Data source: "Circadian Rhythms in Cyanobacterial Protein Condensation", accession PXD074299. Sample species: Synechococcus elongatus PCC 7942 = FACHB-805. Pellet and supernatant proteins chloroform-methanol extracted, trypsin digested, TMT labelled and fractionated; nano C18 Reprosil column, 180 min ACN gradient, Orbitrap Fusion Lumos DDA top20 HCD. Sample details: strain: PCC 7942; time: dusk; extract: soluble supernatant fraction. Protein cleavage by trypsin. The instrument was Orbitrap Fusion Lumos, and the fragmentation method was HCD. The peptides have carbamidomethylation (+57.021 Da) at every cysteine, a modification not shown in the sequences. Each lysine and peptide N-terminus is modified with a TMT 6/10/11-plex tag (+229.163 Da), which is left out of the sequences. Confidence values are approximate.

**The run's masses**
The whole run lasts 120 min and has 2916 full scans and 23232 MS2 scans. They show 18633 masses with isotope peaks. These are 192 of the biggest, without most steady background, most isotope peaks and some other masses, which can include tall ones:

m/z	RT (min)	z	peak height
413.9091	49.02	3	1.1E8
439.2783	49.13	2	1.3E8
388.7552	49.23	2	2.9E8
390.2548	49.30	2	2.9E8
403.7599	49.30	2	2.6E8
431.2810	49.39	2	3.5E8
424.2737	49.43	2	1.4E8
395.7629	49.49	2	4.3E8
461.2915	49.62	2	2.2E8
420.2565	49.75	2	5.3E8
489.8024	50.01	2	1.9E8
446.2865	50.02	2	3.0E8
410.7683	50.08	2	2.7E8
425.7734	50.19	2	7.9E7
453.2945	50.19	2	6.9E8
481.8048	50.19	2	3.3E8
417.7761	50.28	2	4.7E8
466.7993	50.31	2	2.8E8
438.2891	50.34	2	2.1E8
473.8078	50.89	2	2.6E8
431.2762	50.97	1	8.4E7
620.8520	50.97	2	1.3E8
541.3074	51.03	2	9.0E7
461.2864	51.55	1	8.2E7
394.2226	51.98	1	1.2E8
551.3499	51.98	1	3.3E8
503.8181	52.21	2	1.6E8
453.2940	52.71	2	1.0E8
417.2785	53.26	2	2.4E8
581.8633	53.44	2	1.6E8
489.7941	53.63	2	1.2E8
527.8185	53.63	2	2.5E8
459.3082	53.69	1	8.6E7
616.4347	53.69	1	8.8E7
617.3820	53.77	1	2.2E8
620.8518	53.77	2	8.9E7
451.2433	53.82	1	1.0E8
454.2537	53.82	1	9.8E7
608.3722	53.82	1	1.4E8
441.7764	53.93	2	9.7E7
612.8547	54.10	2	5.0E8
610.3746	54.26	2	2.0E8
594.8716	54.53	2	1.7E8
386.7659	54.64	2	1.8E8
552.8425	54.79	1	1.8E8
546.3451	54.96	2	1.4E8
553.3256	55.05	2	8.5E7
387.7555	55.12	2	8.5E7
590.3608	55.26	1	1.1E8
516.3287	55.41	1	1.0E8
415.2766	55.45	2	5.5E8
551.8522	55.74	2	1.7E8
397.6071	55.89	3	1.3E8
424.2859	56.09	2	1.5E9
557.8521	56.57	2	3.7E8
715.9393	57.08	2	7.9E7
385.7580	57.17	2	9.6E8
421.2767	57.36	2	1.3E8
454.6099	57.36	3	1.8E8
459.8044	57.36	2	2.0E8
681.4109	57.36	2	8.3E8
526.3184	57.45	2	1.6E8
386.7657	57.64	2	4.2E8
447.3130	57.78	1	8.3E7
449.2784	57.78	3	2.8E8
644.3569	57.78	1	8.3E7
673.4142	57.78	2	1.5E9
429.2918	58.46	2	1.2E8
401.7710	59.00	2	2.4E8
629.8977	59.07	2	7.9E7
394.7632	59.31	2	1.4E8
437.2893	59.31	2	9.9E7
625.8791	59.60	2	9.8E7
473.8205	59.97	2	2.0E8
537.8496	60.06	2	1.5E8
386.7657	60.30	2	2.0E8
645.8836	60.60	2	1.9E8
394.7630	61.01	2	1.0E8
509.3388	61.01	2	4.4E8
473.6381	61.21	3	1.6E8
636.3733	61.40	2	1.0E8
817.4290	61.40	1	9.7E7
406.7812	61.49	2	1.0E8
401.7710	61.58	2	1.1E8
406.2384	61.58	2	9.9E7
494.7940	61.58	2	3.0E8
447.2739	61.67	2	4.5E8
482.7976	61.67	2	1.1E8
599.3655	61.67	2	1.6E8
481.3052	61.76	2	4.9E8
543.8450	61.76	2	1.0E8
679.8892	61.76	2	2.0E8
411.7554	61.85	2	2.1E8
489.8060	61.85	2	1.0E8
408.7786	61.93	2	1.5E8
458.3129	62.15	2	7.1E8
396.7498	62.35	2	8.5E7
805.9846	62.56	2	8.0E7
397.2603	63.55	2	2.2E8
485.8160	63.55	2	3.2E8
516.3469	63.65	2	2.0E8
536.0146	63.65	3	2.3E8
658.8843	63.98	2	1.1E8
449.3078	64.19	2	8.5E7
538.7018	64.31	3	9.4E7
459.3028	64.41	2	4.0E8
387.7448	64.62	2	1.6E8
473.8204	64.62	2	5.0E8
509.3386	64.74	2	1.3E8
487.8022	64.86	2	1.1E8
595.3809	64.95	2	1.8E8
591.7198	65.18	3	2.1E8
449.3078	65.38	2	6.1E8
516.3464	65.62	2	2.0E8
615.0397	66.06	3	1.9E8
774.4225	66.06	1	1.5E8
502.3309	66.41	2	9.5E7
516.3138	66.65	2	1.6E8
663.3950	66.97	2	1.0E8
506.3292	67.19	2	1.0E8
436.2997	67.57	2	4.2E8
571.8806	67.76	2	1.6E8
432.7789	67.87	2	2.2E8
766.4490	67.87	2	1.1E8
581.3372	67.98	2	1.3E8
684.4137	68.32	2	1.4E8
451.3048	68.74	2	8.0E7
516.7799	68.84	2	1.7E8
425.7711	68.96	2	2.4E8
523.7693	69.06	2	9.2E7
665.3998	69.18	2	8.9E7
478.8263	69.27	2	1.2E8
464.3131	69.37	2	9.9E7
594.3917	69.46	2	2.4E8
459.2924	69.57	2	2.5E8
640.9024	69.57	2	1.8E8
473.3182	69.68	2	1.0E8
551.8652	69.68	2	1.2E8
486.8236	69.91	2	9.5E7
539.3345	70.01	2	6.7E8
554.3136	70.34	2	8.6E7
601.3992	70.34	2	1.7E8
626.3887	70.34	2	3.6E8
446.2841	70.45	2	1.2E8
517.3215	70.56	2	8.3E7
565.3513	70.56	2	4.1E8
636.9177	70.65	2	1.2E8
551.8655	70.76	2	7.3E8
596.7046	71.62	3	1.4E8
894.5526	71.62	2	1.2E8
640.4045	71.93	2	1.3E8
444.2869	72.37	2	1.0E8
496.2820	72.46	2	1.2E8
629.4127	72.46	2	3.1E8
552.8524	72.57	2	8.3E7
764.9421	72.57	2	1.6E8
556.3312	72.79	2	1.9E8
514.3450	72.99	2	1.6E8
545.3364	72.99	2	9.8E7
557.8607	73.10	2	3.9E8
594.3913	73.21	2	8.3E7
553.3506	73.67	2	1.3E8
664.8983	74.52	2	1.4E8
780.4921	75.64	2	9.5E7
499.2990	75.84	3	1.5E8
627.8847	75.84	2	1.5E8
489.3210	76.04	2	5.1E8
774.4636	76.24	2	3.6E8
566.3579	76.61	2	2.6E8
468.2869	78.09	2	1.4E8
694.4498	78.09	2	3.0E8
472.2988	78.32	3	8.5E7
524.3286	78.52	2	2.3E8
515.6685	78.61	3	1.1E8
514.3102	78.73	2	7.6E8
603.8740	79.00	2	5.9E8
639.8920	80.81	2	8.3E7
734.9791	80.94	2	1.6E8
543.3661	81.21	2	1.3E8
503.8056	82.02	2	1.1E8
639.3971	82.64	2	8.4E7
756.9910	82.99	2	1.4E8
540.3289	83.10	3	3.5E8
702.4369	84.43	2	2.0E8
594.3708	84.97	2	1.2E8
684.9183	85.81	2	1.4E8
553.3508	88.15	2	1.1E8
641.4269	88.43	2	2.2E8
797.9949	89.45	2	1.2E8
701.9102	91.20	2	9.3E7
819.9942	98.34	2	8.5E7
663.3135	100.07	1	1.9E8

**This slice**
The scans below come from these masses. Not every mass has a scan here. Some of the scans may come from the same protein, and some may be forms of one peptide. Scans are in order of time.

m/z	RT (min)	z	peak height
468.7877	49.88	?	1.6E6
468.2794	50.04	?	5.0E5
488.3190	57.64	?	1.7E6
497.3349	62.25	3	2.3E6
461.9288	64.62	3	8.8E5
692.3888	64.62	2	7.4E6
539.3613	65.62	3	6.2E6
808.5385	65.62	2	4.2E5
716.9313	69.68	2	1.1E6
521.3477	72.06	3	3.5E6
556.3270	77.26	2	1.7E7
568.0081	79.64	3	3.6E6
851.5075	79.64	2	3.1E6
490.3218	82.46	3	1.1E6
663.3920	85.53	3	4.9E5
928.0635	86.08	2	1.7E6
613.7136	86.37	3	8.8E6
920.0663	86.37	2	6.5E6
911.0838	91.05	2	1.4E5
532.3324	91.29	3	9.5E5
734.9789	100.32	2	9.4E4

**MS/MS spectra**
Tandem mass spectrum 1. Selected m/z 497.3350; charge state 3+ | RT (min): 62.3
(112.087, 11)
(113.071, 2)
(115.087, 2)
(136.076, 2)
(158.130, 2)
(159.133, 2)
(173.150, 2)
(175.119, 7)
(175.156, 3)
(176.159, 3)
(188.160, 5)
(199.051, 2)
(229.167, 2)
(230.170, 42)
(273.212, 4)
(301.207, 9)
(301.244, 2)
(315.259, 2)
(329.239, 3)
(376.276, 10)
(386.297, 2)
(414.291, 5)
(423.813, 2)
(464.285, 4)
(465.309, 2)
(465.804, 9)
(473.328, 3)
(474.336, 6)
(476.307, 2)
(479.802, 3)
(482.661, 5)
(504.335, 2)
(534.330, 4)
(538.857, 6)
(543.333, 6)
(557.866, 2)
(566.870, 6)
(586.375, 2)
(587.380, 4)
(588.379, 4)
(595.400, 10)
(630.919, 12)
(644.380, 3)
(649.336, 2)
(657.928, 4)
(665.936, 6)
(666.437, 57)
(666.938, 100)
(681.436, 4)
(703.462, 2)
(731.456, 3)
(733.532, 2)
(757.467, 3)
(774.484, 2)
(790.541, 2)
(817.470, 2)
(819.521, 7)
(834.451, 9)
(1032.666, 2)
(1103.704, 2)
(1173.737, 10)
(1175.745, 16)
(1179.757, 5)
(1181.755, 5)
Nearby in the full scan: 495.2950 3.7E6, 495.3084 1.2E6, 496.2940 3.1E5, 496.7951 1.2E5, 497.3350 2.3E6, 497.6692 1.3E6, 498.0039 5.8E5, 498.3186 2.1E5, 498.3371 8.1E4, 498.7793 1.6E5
Proposed peptide: AIETLKK [99%]
From: magnesium chelatase (Synpcc7942_2137, Q31LA2)
Marked peaks: whole tag 230.17 | y6 2+ 595.40 | y1 376.28 | b1 301.21 | y5 2+ 538.86 | y4 2+ 474.34 | b3 543.33 | b2 414.29 | a1 273.21 | b4 644.38 | b5 757.47 | y2 733.53 | a2 386.30 | y3 2+ 423.81 | b6 2+ 557.87

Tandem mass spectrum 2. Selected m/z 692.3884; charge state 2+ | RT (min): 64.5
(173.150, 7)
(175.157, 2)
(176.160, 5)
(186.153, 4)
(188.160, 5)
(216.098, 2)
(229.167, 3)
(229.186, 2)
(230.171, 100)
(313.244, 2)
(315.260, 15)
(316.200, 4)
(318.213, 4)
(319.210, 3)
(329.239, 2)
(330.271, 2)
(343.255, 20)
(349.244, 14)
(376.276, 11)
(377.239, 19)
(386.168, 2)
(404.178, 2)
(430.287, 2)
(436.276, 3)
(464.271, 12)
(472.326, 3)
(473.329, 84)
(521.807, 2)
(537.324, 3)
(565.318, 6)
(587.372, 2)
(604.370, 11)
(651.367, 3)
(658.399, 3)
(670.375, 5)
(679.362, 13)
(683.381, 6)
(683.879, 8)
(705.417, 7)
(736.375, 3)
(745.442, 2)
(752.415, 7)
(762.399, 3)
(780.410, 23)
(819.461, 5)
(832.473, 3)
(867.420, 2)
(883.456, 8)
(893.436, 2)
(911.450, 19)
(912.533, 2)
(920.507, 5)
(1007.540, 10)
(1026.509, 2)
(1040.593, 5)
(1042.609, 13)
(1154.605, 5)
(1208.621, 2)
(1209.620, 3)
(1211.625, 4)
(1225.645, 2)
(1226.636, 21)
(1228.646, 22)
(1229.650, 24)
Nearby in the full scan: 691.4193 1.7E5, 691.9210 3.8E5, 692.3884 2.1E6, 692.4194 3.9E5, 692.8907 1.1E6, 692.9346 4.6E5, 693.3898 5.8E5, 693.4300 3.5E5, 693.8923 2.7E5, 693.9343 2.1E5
Proposed peptide: FSTNTMPK [99%]
From: glutamate synthase (ferredoxin) (Synpcc7942_0890, Q31PU9)
Marked peaks: whole tag 230.17 | y2 473.33 | b5 780.41 | b6 911.45 | b1 377.24 | a1 349.24 | b4 679.36 | b2 464.27 | y3 604.37 | y1 376.28 | y7 1007.54 | a6 883.46 | prec-NH3 2+ 683.88 | a5 752.42 | y4 705.42 | b3 565.32 | prec-H2O 2+ 683.38 | y5 819.46 | y6 920.51 | a2 436.28 | a3 537.32 | b5-H2O 762.40 | a4 651.37 | b6-H2O 893.44 | internal STNT 404.18 | internal TN 216.10
Probably mixed in: IPLSGTNPK/2 at m/z 692.93, with y3 587.37 | y5 745.44 | y6 832.47 | b7 912.53 | y8 1042.61

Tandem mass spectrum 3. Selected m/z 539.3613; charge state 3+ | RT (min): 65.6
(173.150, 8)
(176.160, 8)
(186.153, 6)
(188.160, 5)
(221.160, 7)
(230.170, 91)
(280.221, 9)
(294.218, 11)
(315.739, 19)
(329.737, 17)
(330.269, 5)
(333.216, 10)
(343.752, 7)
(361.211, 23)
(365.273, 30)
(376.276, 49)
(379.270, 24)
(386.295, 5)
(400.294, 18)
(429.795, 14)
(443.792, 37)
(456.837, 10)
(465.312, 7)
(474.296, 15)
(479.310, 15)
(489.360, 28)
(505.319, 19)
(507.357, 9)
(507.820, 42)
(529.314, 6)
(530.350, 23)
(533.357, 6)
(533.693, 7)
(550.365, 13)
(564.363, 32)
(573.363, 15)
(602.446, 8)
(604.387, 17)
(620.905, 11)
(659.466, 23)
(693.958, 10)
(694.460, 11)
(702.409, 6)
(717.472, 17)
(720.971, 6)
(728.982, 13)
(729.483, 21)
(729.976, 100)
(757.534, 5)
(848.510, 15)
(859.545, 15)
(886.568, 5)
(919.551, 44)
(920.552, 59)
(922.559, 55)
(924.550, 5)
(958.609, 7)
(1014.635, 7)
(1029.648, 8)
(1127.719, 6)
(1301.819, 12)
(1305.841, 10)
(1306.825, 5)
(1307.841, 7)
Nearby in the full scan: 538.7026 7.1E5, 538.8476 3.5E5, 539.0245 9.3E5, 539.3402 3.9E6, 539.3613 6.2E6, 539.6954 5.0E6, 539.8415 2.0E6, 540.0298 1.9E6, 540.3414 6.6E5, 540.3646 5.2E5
Proposed peptide: KAVEAGLLK [99%]
From: glutamate synthase (ferredoxin) (Synpcc7942_0890, Q31PU9)
Marked peaks: whole tag 230.17 | y1 376.28 | b6 2+ 507.82 | b4 2+ 443.79 | b7 2+ 564.36 | y2 489.36 | b3 2+ 379.27 | y4 659.47 | b2 2+ 329.74 | y6 859.55 | b5 2+ 479.31 | b1 2+ 294.22 | b8 2+ 620.91 | y8 1029.65 | y3 602.45 | b6 1014.64 | prec-H2O 3+ 13C 533.69 | y7 958.61 | b7 1127.72 | prec-H2O 3+ 533.36 | b3 757.53

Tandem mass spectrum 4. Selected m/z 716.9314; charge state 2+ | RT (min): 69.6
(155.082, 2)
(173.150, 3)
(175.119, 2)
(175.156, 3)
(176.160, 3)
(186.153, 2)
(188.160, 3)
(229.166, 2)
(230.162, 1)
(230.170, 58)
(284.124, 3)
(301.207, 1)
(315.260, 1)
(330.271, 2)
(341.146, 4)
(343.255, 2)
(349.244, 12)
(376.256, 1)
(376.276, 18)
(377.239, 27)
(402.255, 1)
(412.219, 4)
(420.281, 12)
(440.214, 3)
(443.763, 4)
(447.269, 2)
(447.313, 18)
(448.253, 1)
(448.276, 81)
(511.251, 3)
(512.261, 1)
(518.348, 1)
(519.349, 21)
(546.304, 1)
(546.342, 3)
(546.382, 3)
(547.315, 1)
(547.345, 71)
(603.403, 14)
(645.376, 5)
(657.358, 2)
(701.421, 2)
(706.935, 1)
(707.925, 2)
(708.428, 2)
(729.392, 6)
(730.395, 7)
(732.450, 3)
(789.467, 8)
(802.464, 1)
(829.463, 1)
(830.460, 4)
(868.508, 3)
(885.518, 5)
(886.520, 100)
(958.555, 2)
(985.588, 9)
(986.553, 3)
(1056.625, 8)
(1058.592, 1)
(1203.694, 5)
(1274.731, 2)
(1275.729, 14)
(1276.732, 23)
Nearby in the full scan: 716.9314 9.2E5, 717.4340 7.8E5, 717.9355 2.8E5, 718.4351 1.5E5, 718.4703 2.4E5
Proposed peptide: FAVPGEGVAK [99%]
From: Delta-aminolevulinic acid dehydratase (hemB, P43087)
Marked peaks: y7 886.52 | b2 448.28 | b3 547.35 | whole tag 230.17 | b1 377.24 | a3 519.35 | y1 376.28 | y2 447.31 | y4 603.40 | a2 420.28 | a1 349.24 | y8 985.59 | y6 789.47 | y9 1056.63 | y7 2+ 443.76 | b6 830.46 | internal PGEG 341.15 | b8 986.55 | y3 546.38 | internal PGEGV 440.21 | y7-H2O 868.51 | y5 732.45 | internal PGE 284.12 | internal PGEGVA 511.25 | prec-H2O 2+ 13C 708.43 | prec-H2O 2+ 707.93 | b5 701.42 | internal PG 155.08 | a8 958.56 | internal PGEGVA 13C 512.26 | a6 802.46

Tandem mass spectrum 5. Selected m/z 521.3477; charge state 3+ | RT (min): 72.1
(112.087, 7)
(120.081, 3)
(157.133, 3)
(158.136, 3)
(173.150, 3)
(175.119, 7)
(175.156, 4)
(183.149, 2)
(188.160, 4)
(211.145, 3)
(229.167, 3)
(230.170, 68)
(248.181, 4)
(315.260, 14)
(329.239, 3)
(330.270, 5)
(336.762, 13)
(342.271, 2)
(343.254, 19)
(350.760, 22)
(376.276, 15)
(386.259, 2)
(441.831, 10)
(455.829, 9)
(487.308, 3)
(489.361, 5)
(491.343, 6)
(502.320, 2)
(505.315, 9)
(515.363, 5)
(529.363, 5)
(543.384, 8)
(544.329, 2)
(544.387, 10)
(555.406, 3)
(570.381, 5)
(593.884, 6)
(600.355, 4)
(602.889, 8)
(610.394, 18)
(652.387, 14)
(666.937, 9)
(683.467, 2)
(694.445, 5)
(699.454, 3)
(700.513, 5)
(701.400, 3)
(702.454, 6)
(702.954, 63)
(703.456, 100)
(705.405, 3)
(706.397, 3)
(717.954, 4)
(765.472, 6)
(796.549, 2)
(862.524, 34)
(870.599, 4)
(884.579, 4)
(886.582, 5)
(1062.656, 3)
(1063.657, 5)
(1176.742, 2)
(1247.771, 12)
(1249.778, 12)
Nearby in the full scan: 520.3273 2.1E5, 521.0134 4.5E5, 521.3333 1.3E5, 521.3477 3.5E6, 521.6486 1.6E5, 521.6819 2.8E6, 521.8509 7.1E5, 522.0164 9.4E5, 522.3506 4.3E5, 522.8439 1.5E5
Proposed peptide: IKPLFEK [99%]
From: Methylase involved in ubiquinone/menaquinone biosynthesis-like (Synpcc7942_0046, Q31S91)
Marked peaks: whole tag 230.17 | y5 862.52 | b2 2+ 350.76 | b1 343.25 | y6 2+ 610.39 | y1 376.28 | y3 652.39 | a1 315.26 | b4 2+ 455.83 | y2 505.32 | y4 765.47 | b6 2+ 593.88 | b5 2+ 529.36 | b2 700.51 | F immonium 120.08 | y2-H2O 487.31

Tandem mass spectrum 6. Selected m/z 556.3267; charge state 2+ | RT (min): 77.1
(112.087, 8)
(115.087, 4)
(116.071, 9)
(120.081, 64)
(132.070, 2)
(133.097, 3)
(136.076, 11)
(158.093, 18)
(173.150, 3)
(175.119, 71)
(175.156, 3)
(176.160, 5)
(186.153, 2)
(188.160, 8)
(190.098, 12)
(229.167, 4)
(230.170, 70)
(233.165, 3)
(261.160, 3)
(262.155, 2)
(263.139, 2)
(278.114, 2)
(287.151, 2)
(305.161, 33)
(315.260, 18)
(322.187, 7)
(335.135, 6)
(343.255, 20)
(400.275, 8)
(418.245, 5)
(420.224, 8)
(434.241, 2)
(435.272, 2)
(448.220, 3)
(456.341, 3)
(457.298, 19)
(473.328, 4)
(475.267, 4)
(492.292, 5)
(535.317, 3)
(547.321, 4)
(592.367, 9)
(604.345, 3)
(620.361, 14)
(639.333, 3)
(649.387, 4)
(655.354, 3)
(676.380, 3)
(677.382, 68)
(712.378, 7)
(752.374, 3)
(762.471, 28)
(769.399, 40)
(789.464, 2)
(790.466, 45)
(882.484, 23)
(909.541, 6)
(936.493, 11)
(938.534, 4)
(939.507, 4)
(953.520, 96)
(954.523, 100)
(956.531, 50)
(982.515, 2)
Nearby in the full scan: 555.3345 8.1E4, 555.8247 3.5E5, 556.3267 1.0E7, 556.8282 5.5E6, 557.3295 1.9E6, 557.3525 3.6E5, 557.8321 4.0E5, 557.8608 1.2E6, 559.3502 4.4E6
Proposed peptide: LGGYGLFR [99%]
From: Proton-translocating NADH-quinone oxidoreductase, chain M (Synpcc7942_2092, Q31LE7)
Marked peaks: y1 175.12 | whole tag 230.17 | b5 677.38 | F immonium 120.08 | b6 790.47 | y7 769.40 | y2-NH3 305.16 | a6 762.47 | b1 343.26 | b3 457.30 | y1-NH3 158.09 | a1 315.26 | b4 620.36 | Y immonium 136.08 | a4 592.37 | R-NH3 immonium 112.09 | b2 400.28 | y2 322.19 | y6 712.38 | internal GGYG 335.14 | y3-NH3 418.25 | y4 492.29 | prec-H2O 2+ 547.32 | a5 649.39 | y4-NH3 475.27 | y7-NH3 752.37 | internal LF-CO 233.17 | y5 655.35 | internal LF 261.16 | internal GGY 278.11 | y3 435.27

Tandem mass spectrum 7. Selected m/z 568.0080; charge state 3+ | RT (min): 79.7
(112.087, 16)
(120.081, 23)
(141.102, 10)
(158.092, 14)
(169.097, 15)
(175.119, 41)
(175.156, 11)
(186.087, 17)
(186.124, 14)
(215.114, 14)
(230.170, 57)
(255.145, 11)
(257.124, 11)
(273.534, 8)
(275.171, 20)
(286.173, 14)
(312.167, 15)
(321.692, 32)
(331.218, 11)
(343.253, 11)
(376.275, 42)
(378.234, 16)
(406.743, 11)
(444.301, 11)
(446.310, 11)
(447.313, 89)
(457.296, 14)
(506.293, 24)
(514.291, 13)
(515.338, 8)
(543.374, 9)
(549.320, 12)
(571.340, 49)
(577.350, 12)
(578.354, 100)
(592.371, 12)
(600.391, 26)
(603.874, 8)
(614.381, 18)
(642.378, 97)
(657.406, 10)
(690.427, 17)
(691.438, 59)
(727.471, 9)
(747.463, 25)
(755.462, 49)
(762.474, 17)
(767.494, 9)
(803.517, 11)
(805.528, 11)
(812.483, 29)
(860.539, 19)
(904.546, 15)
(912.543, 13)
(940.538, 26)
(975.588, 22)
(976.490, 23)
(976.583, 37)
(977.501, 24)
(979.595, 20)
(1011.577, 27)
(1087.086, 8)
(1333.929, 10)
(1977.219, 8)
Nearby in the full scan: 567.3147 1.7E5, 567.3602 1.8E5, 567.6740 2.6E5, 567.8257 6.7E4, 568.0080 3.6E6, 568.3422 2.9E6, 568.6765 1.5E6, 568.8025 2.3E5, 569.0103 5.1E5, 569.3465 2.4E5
Proposed peptide: INNALGQALMAK [99%]
From: Tryptophan synthase beta chain (trpB, Q31L96)
Marked peaks: y3 578.35 | b4 642.38 | y2 447.31 | y4 691.44 | whole tag 230.17 | b5 755.46 | b3 571.34 | y1 376.28 | b6 812.48 | b8 1011.58 | b7 940.54 | a4 614.38 | internal NA 186.09 | y5 762.47 | b2 457.30 | internal NA-CO 158.09 | a7 912.54 | b1 343.25 | internal GQA 257.12 | a5 727.47

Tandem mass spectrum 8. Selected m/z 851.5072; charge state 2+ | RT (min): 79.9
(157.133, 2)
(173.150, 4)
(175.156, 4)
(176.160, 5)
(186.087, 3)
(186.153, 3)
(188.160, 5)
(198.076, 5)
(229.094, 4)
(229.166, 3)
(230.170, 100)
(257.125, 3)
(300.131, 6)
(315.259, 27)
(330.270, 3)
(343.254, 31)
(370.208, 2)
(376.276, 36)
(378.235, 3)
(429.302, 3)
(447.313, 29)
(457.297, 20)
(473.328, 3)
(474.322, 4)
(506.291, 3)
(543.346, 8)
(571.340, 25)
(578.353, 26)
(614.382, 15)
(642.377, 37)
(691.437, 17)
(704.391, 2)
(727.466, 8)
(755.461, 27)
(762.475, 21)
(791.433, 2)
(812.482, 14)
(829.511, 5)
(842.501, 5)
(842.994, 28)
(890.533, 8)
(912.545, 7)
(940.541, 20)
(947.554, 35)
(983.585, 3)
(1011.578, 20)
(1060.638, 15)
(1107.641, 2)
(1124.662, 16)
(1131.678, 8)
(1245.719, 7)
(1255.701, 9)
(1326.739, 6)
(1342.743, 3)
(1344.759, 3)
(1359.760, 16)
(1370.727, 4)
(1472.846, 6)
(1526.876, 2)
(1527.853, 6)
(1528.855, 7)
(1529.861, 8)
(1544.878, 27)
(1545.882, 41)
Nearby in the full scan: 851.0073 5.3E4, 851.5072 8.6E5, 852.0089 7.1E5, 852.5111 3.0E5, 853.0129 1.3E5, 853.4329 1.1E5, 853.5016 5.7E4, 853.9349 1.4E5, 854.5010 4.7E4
Same neutral mass as scan 7, at another charge and at about the same time. Shared peaks include that scan's b6, b7, b8, y1, y2, y3, y4 and y5.
Proposed peptide: INNALGQALMAK [99%]
From: Tryptophan synthase beta chain (trpB, Q31L96)
Marked peaks: whole tag 230.17 | b4 642.38 | y1 376.28 | y7 947.55 | b1 343.25 | y2 447.31 | prec-NH3 2+ 842.99 | a1 315.26 | b5 755.46 | y3 578.35 | b3 571.34 | y5 762.48 | b8 1011.58 | b2 457.30 | b7 940.54 | y4 691.44 | b9 1124.66 | y11 1359.76 | y8 1060.64 | a4 614.38 | b6 812.48 | b10 1255.70 | a3 543.35 | a5 727.47 | y9 1131.68 | y6 890.53 | y10 1245.72 | a7 912.55 | b11 1326.74 | internal NNA 300.13 | prec-H2O 2+ 842.50 | internal NN 229.09 | a2 429.30 | y11-NH3 1342.74 | internal NA 186.09 | internal GQA 257.13 | a8 983.59 | internal ALGQ 370.21 | b9-NH3 1107.64

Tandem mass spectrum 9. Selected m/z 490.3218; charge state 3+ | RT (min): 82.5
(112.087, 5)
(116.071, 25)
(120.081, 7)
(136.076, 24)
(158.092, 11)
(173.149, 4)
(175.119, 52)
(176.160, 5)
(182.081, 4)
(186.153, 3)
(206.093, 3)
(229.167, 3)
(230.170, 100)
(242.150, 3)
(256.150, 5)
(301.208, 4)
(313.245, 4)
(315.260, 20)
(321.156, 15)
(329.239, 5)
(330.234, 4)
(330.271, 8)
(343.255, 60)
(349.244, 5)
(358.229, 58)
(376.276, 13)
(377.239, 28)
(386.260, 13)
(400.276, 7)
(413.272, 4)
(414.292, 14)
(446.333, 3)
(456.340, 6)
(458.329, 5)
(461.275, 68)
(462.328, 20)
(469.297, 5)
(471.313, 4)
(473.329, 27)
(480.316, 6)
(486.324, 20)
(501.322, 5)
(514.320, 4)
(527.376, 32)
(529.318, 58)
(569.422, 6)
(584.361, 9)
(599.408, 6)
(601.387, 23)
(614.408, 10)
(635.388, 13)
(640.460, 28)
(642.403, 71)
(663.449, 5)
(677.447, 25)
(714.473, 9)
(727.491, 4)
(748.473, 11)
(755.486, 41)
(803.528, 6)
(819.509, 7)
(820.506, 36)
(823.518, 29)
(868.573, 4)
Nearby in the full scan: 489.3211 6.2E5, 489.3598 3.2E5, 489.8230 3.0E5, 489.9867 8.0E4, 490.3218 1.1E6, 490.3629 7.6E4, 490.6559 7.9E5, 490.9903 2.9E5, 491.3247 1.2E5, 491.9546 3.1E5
Proposed peptide: VAELLIQKP [99%]
From: Carboxysome assembly protein CcmM (ccmM, Q03513)
Marked peaks: whole tag 230.17 | b4 642.40 | b3 529.32 | b5 755.49 | y2 473.33 | b8 2+ 677.45 | y1 116.07 | y3 601.39 | a4 614.41 | y4 714.47 | y3-NH3 584.36 | b2 400.28 | internal IQK 599.41 | b1 329.24 | a3 501.32 | internal ELLI 469.30 | a5 727.49 | b6 868.57

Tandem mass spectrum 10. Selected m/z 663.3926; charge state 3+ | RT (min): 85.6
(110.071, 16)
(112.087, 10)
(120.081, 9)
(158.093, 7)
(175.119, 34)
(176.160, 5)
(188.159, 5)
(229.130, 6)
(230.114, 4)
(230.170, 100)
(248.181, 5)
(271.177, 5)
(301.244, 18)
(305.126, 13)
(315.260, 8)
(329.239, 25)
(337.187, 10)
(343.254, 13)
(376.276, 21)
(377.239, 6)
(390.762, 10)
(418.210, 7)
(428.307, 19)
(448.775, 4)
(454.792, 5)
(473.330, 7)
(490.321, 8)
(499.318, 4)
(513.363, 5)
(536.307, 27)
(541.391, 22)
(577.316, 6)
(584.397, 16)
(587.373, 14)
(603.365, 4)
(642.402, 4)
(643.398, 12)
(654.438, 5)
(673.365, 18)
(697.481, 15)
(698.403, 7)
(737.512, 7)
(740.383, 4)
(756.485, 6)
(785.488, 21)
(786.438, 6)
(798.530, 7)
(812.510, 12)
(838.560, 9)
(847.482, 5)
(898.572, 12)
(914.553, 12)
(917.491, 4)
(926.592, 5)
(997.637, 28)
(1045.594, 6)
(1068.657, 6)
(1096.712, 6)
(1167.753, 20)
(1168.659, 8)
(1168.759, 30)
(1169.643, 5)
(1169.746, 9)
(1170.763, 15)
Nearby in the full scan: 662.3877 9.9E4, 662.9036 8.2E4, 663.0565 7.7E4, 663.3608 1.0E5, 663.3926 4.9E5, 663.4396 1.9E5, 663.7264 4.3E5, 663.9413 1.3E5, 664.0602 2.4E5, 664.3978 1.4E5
Proposed peptide: LLGALTQAAMLHCK as its M+3 isotope [99%]
From: Arginine decarboxylase (Synpcc7942_0707, Q31QD0)
Marked peaks: whole tag 230.17 | y2 536.31 | y1 376.28 | y3 673.37 | b4 584.40 | H immonium 110.07 | b5 697.48 | b1 343.25 | y3 2+ 337.19 | a1 315.26 | b6 798.53 | b9 1068.66 | b3 513.36 | b7 926.59 | y5 917.49

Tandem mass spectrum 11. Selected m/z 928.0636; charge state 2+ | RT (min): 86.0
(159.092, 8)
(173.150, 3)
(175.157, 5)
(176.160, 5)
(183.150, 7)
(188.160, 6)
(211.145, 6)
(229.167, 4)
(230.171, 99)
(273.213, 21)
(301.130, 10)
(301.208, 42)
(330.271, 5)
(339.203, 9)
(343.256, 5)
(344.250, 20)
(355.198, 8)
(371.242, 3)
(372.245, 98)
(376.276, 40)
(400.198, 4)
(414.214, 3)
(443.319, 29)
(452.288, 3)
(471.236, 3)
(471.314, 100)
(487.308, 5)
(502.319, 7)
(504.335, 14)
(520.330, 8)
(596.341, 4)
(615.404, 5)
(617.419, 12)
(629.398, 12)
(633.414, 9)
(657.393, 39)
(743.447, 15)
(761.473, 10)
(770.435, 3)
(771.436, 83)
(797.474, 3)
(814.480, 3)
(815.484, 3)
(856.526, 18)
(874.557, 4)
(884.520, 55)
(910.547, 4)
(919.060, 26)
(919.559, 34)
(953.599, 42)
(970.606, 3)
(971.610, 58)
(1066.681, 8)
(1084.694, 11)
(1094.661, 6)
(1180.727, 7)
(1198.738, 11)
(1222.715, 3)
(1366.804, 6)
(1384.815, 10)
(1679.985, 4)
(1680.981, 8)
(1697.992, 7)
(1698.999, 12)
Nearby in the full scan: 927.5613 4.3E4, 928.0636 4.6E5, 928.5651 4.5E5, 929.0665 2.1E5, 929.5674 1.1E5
Proposed peptide: not identified

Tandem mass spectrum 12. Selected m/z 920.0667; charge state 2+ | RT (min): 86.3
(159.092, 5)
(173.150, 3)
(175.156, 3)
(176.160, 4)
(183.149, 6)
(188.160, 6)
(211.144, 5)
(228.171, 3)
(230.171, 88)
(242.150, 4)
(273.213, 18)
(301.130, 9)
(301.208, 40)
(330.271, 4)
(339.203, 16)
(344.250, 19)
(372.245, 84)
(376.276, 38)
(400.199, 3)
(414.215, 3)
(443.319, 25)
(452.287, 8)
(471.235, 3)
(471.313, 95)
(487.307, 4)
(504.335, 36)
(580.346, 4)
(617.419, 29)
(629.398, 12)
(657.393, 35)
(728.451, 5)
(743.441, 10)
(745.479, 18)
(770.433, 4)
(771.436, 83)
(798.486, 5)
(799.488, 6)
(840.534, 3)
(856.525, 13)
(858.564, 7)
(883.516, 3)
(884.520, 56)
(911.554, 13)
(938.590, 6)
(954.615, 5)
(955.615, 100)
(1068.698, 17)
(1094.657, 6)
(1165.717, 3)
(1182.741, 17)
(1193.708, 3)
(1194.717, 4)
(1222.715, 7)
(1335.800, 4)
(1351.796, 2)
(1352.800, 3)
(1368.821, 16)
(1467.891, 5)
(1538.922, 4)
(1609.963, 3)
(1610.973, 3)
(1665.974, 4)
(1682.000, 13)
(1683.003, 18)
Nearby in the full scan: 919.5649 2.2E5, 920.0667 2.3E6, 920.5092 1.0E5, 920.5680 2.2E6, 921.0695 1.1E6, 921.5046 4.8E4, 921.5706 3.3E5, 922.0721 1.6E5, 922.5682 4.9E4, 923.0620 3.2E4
Proposed peptide: AAVWNLPLQLQK [99%]
From: Methylase involved in ubiquinone/menaquinone biosynthesis-like (Synpcc7942_0046, Q31S91)
Marked peaks: y6 955.62 | b3 471.31 | whole tag 230.17 | b2 372.25 | b5 771.44 | b6 884.52 | b1 301.21 | y1 376.28 | y2 504.34 | b4 657.39 | y3 617.42 | a3 443.32 | a2 344.25 | a1 273.21 | y4 745.48 | y7 1068.70 | y8 1182.74 | internal PLQ 339.20 | y9 1368.82 | a6 856.53 | prec-NH3 2+ 911.55 | a4 629.40 | a5 743.44 | internal WN 301.13 | internal LPLQ 452.29 | b9 1222.72 | y5 858.56 | b8 1094.66 | y6-NH3 938.59 | internal LP-CO 183.15 | y4-NH3 728.45 | W immonium 159.09 | internal LP 211.14 | y10 1467.89 | y2-NH3 487.31 | internal PLQLQ 580.35 | y11 1538.92 | b10 1335.80 | internal LQ 242.15 | a9 1194.72 | internal VWN 400.20 | y8-NH3 1165.72 | internal WNL 414.22 | internal AVWN 471.24 | y9-NH3 13C 1352.80 | y9-NH3 1351.80

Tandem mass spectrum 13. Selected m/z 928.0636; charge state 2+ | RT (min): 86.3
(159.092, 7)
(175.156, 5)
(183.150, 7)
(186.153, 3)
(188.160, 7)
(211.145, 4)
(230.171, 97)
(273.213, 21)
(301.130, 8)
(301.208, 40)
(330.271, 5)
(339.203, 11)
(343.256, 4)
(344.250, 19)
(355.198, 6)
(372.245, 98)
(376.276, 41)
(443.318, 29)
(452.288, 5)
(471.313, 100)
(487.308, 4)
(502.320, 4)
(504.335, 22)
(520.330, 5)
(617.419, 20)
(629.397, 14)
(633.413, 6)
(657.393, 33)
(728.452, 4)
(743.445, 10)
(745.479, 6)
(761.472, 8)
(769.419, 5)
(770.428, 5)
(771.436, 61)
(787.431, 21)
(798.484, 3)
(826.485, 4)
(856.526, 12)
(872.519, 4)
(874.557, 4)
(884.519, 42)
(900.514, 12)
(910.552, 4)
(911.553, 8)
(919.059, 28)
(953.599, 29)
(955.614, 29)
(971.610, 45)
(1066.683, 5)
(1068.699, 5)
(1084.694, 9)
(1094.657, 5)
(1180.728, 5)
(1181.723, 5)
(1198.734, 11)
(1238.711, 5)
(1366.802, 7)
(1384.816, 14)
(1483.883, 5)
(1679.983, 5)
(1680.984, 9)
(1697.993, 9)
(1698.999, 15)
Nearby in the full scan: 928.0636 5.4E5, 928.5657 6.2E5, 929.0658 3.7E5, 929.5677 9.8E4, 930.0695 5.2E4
Proposed peptide: none found

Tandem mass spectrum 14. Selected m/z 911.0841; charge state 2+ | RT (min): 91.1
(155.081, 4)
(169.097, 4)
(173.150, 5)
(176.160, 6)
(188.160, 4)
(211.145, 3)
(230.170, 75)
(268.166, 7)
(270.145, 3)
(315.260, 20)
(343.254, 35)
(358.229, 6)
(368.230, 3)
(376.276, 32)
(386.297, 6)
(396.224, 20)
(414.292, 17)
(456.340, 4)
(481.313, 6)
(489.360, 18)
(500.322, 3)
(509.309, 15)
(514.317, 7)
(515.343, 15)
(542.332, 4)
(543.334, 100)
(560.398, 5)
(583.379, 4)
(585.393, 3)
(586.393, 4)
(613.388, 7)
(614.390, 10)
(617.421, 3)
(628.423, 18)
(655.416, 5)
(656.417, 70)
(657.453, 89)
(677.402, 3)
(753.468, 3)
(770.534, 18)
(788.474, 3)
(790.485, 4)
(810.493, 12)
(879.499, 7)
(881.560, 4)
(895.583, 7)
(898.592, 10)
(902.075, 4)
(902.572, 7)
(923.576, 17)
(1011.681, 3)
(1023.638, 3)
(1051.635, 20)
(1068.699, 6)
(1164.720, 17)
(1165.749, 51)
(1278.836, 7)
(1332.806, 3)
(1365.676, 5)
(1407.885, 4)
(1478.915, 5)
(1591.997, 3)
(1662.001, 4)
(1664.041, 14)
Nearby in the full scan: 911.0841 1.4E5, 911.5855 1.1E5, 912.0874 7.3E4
Proposed peptide: LAELPGLQLPALK [99%]
From: Arginine decarboxylase (Synpcc7942_0707, Q31QD0)
Marked peaks: b3 543.33 | y4 657.45 | whole tag 230.17 | b4 656.42 | y9 1165.75 | b1 343.25 | y1 376.28 | internal PGLQ 396.22 | a1 315.26 | b8 1051.64 | y5 770.53 | y2 489.36 | a4 628.42 | b9 1164.72 | b2 414.29 | b7 923.58 | a3 515.34 | internal PGLQL 509.31 | b6 810.49 | y6 898.59 | y10 1278.84 | prec-NH3 2+ 902.57 | a7 895.58 | internal LPG 268.17 | y8 1068.70 | a2 386.30 | y12 1478.92 | y3 560.40 | y11 1407.89 | y9 2+ 583.38 | y6-NH3 881.56 | internal PG 155.08 | prec-H2O 2+ 902.08 | internal PA 169.10 | y7 1011.68 | internal LP 211.15 | a8 1023.64 | b5 753.47 | b11 1332.81

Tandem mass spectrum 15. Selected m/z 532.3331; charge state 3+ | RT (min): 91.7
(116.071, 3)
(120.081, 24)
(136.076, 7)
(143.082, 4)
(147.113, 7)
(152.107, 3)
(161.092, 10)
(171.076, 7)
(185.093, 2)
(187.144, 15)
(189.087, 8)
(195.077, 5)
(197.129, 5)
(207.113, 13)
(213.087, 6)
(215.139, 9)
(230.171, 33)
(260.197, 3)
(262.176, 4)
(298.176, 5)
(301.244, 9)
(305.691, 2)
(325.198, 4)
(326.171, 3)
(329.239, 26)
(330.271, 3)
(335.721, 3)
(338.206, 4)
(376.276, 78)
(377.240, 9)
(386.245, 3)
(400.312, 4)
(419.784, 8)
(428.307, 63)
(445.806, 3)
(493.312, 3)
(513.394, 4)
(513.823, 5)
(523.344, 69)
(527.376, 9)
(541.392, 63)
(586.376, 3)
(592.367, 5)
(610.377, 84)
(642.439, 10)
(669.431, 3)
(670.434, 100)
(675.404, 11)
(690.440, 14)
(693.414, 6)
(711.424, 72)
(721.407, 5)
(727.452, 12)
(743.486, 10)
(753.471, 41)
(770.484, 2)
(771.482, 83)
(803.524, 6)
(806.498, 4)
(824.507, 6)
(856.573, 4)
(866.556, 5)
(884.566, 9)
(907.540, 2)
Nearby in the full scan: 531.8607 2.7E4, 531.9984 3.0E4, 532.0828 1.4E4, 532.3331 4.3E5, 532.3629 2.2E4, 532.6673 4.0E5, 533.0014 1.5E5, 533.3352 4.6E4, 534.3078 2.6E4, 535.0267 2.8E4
Proposed peptide: VVLETLTSFK [99%]
From: Delta-aminolevulinic acid dehydratase (hemB, P43087)
Marked peaks: b4 670.43 | y3 610.38 | b5 771.48 | y1 376.28 | y4 711.42 | y2 523.34 | b2 428.31 | b3 541.39 | b5-H2O 753.47 | whole tag 230.17 | b1 329.24 | F immonium 120.08 | internal TL-CO 187.14 | a5 743.49 | internal TS-CO 161.09 | a4 642.44 | internal TL 215.14 | b6 884.57 | a1 301.24 | internal TS 189.09 | internal TS-H2O 171.08 | y4-H2O 693.41 | y5 824.51 | y3-H2O 592.37 | b6-H2O 866.56 | internal TL-H2O 197.13 | a2 400.31 | a6 856.57 | y2 2+ 262.18 | a3 513.39 | y5-H2O 806.50 | y3 2+ 305.69 | y6-H2O 907.54

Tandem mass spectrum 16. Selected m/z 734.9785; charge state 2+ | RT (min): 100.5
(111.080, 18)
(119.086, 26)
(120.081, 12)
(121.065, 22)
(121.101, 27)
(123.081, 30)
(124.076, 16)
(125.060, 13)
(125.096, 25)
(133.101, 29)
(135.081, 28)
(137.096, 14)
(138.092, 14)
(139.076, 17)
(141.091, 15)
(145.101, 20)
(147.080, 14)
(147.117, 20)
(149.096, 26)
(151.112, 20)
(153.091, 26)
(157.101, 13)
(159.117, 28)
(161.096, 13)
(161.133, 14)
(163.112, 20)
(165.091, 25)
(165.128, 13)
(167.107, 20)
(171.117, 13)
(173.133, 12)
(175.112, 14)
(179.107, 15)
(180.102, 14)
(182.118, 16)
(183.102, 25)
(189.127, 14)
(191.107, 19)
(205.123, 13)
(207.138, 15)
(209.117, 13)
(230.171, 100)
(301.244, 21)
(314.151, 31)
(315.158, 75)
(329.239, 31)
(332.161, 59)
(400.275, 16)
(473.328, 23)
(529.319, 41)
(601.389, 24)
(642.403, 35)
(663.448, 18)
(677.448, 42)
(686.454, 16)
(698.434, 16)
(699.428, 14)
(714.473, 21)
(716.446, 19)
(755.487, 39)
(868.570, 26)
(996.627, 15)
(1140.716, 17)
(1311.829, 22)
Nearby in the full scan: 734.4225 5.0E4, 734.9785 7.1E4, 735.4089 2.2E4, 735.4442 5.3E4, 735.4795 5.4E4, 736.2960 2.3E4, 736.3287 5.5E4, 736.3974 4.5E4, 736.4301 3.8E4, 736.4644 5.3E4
Same neutral mass as scan 9, in a different charge state, but 18 min later. The peaks in common include that scan's b3, b4, b5, b6, b8 2+, y2, y3 and y4.
Proposed peptide: VAELLIQKP [99%]
From: Carboxysome assembly protein CcmM (ccmM, Q03513)
Marked peaks: whole tag 230.17 | b8 2+ 677.45 | b3 529.32 | b5 755.49 | b4 642.40 | b1 329.24 | b6 868.57 | y3 601.39 | y2 473.33 | y4 714.47 | a1 301.24 | y8 1140.72 | b2 400.28 | b7 996.63

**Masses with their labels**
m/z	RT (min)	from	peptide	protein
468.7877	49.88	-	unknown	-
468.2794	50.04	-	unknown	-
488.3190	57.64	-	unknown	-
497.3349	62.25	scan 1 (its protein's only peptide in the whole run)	AIETLKK	magnesium chelatase (Q31LA2) (rests on one peptide)
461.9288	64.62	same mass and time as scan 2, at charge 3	FSTNTMPK	glutamate synthase (ferredoxin) (Q31PU9)
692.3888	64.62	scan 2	FSTNTMPK	glutamate synthase (ferredoxin) (Q31PU9)
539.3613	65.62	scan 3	KAVEAGLLK	glutamate synthase (ferredoxin) (Q31PU9)
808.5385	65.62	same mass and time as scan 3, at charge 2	KAVEAGLLK	glutamate synthase (ferredoxin) (Q31PU9)
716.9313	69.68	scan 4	FAVPGEGVAK	hemB
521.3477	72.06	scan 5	IKPLFEK	Methylase involved in ubiquinone/menaquinone biosynthesis-like (Q31S91)
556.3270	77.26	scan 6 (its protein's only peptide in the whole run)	LGGYGLFR	Proton-translocating NADH-quinone oxidoreductase, chain M (Q31LE7) (rests on one peptide)
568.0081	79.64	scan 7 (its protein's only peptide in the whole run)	INNALGQALMAK	trpB (rests on one peptide)
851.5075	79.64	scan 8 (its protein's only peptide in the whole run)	INNALGQALMAK	trpB (rests on one peptide)
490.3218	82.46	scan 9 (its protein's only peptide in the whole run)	VAELLIQKP	ccmM (rests on one peptide)
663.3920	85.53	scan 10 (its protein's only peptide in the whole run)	LLGALTQAAMLHCK as its M+3 isotope	Arginine decarboxylase (Q31QD0) (rests on one peptide)
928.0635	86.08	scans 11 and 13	unknown	-
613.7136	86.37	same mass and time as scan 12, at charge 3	AAVWNLPLQLQK	Methylase involved in ubiquinone/menaquinone biosynthesis-like (Q31S91)
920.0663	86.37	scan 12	AAVWNLPLQLQK	Methylase involved in ubiquinone/menaquinone biosynthesis-like (Q31S91)
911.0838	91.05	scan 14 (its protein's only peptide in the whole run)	LAELPGLQLPALK	Arginine decarboxylase (Q31QD0) (rests on one peptide)
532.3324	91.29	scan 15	VVLETLTSFK	hemB
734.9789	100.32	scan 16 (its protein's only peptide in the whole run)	VAELLIQKP	ccmM (rests on one peptide)

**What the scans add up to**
- Scans 2 and 3: 2 peptides of glutamate synthase (ferredoxin) (Synpcc7942_0890, Q31PU9). These scans cover residues 237-244 and 732-740 of its 1536 residues.
- Scans 4 and 15: 2 peptides of Delta-aminolevulinic acid dehydratase (hemB, P43087). These scans cover residues 35-44 and 297-306 of its 326 residues.
- Scans 5 and 12: 2 peptides of Methylase involved in ubiquinone/menaquinone biosynthesis-like (Synpcc7942_0046, Q31S91). These scans cover residues 211-222 and 389-395 of its 447 residues.
- Scans 10 and 14: 2 peptides of Arginine decarboxylase (Synpcc7942_0707, Q31QD0). These scans cover residues 224-237 and 295-307 of its 489 residues.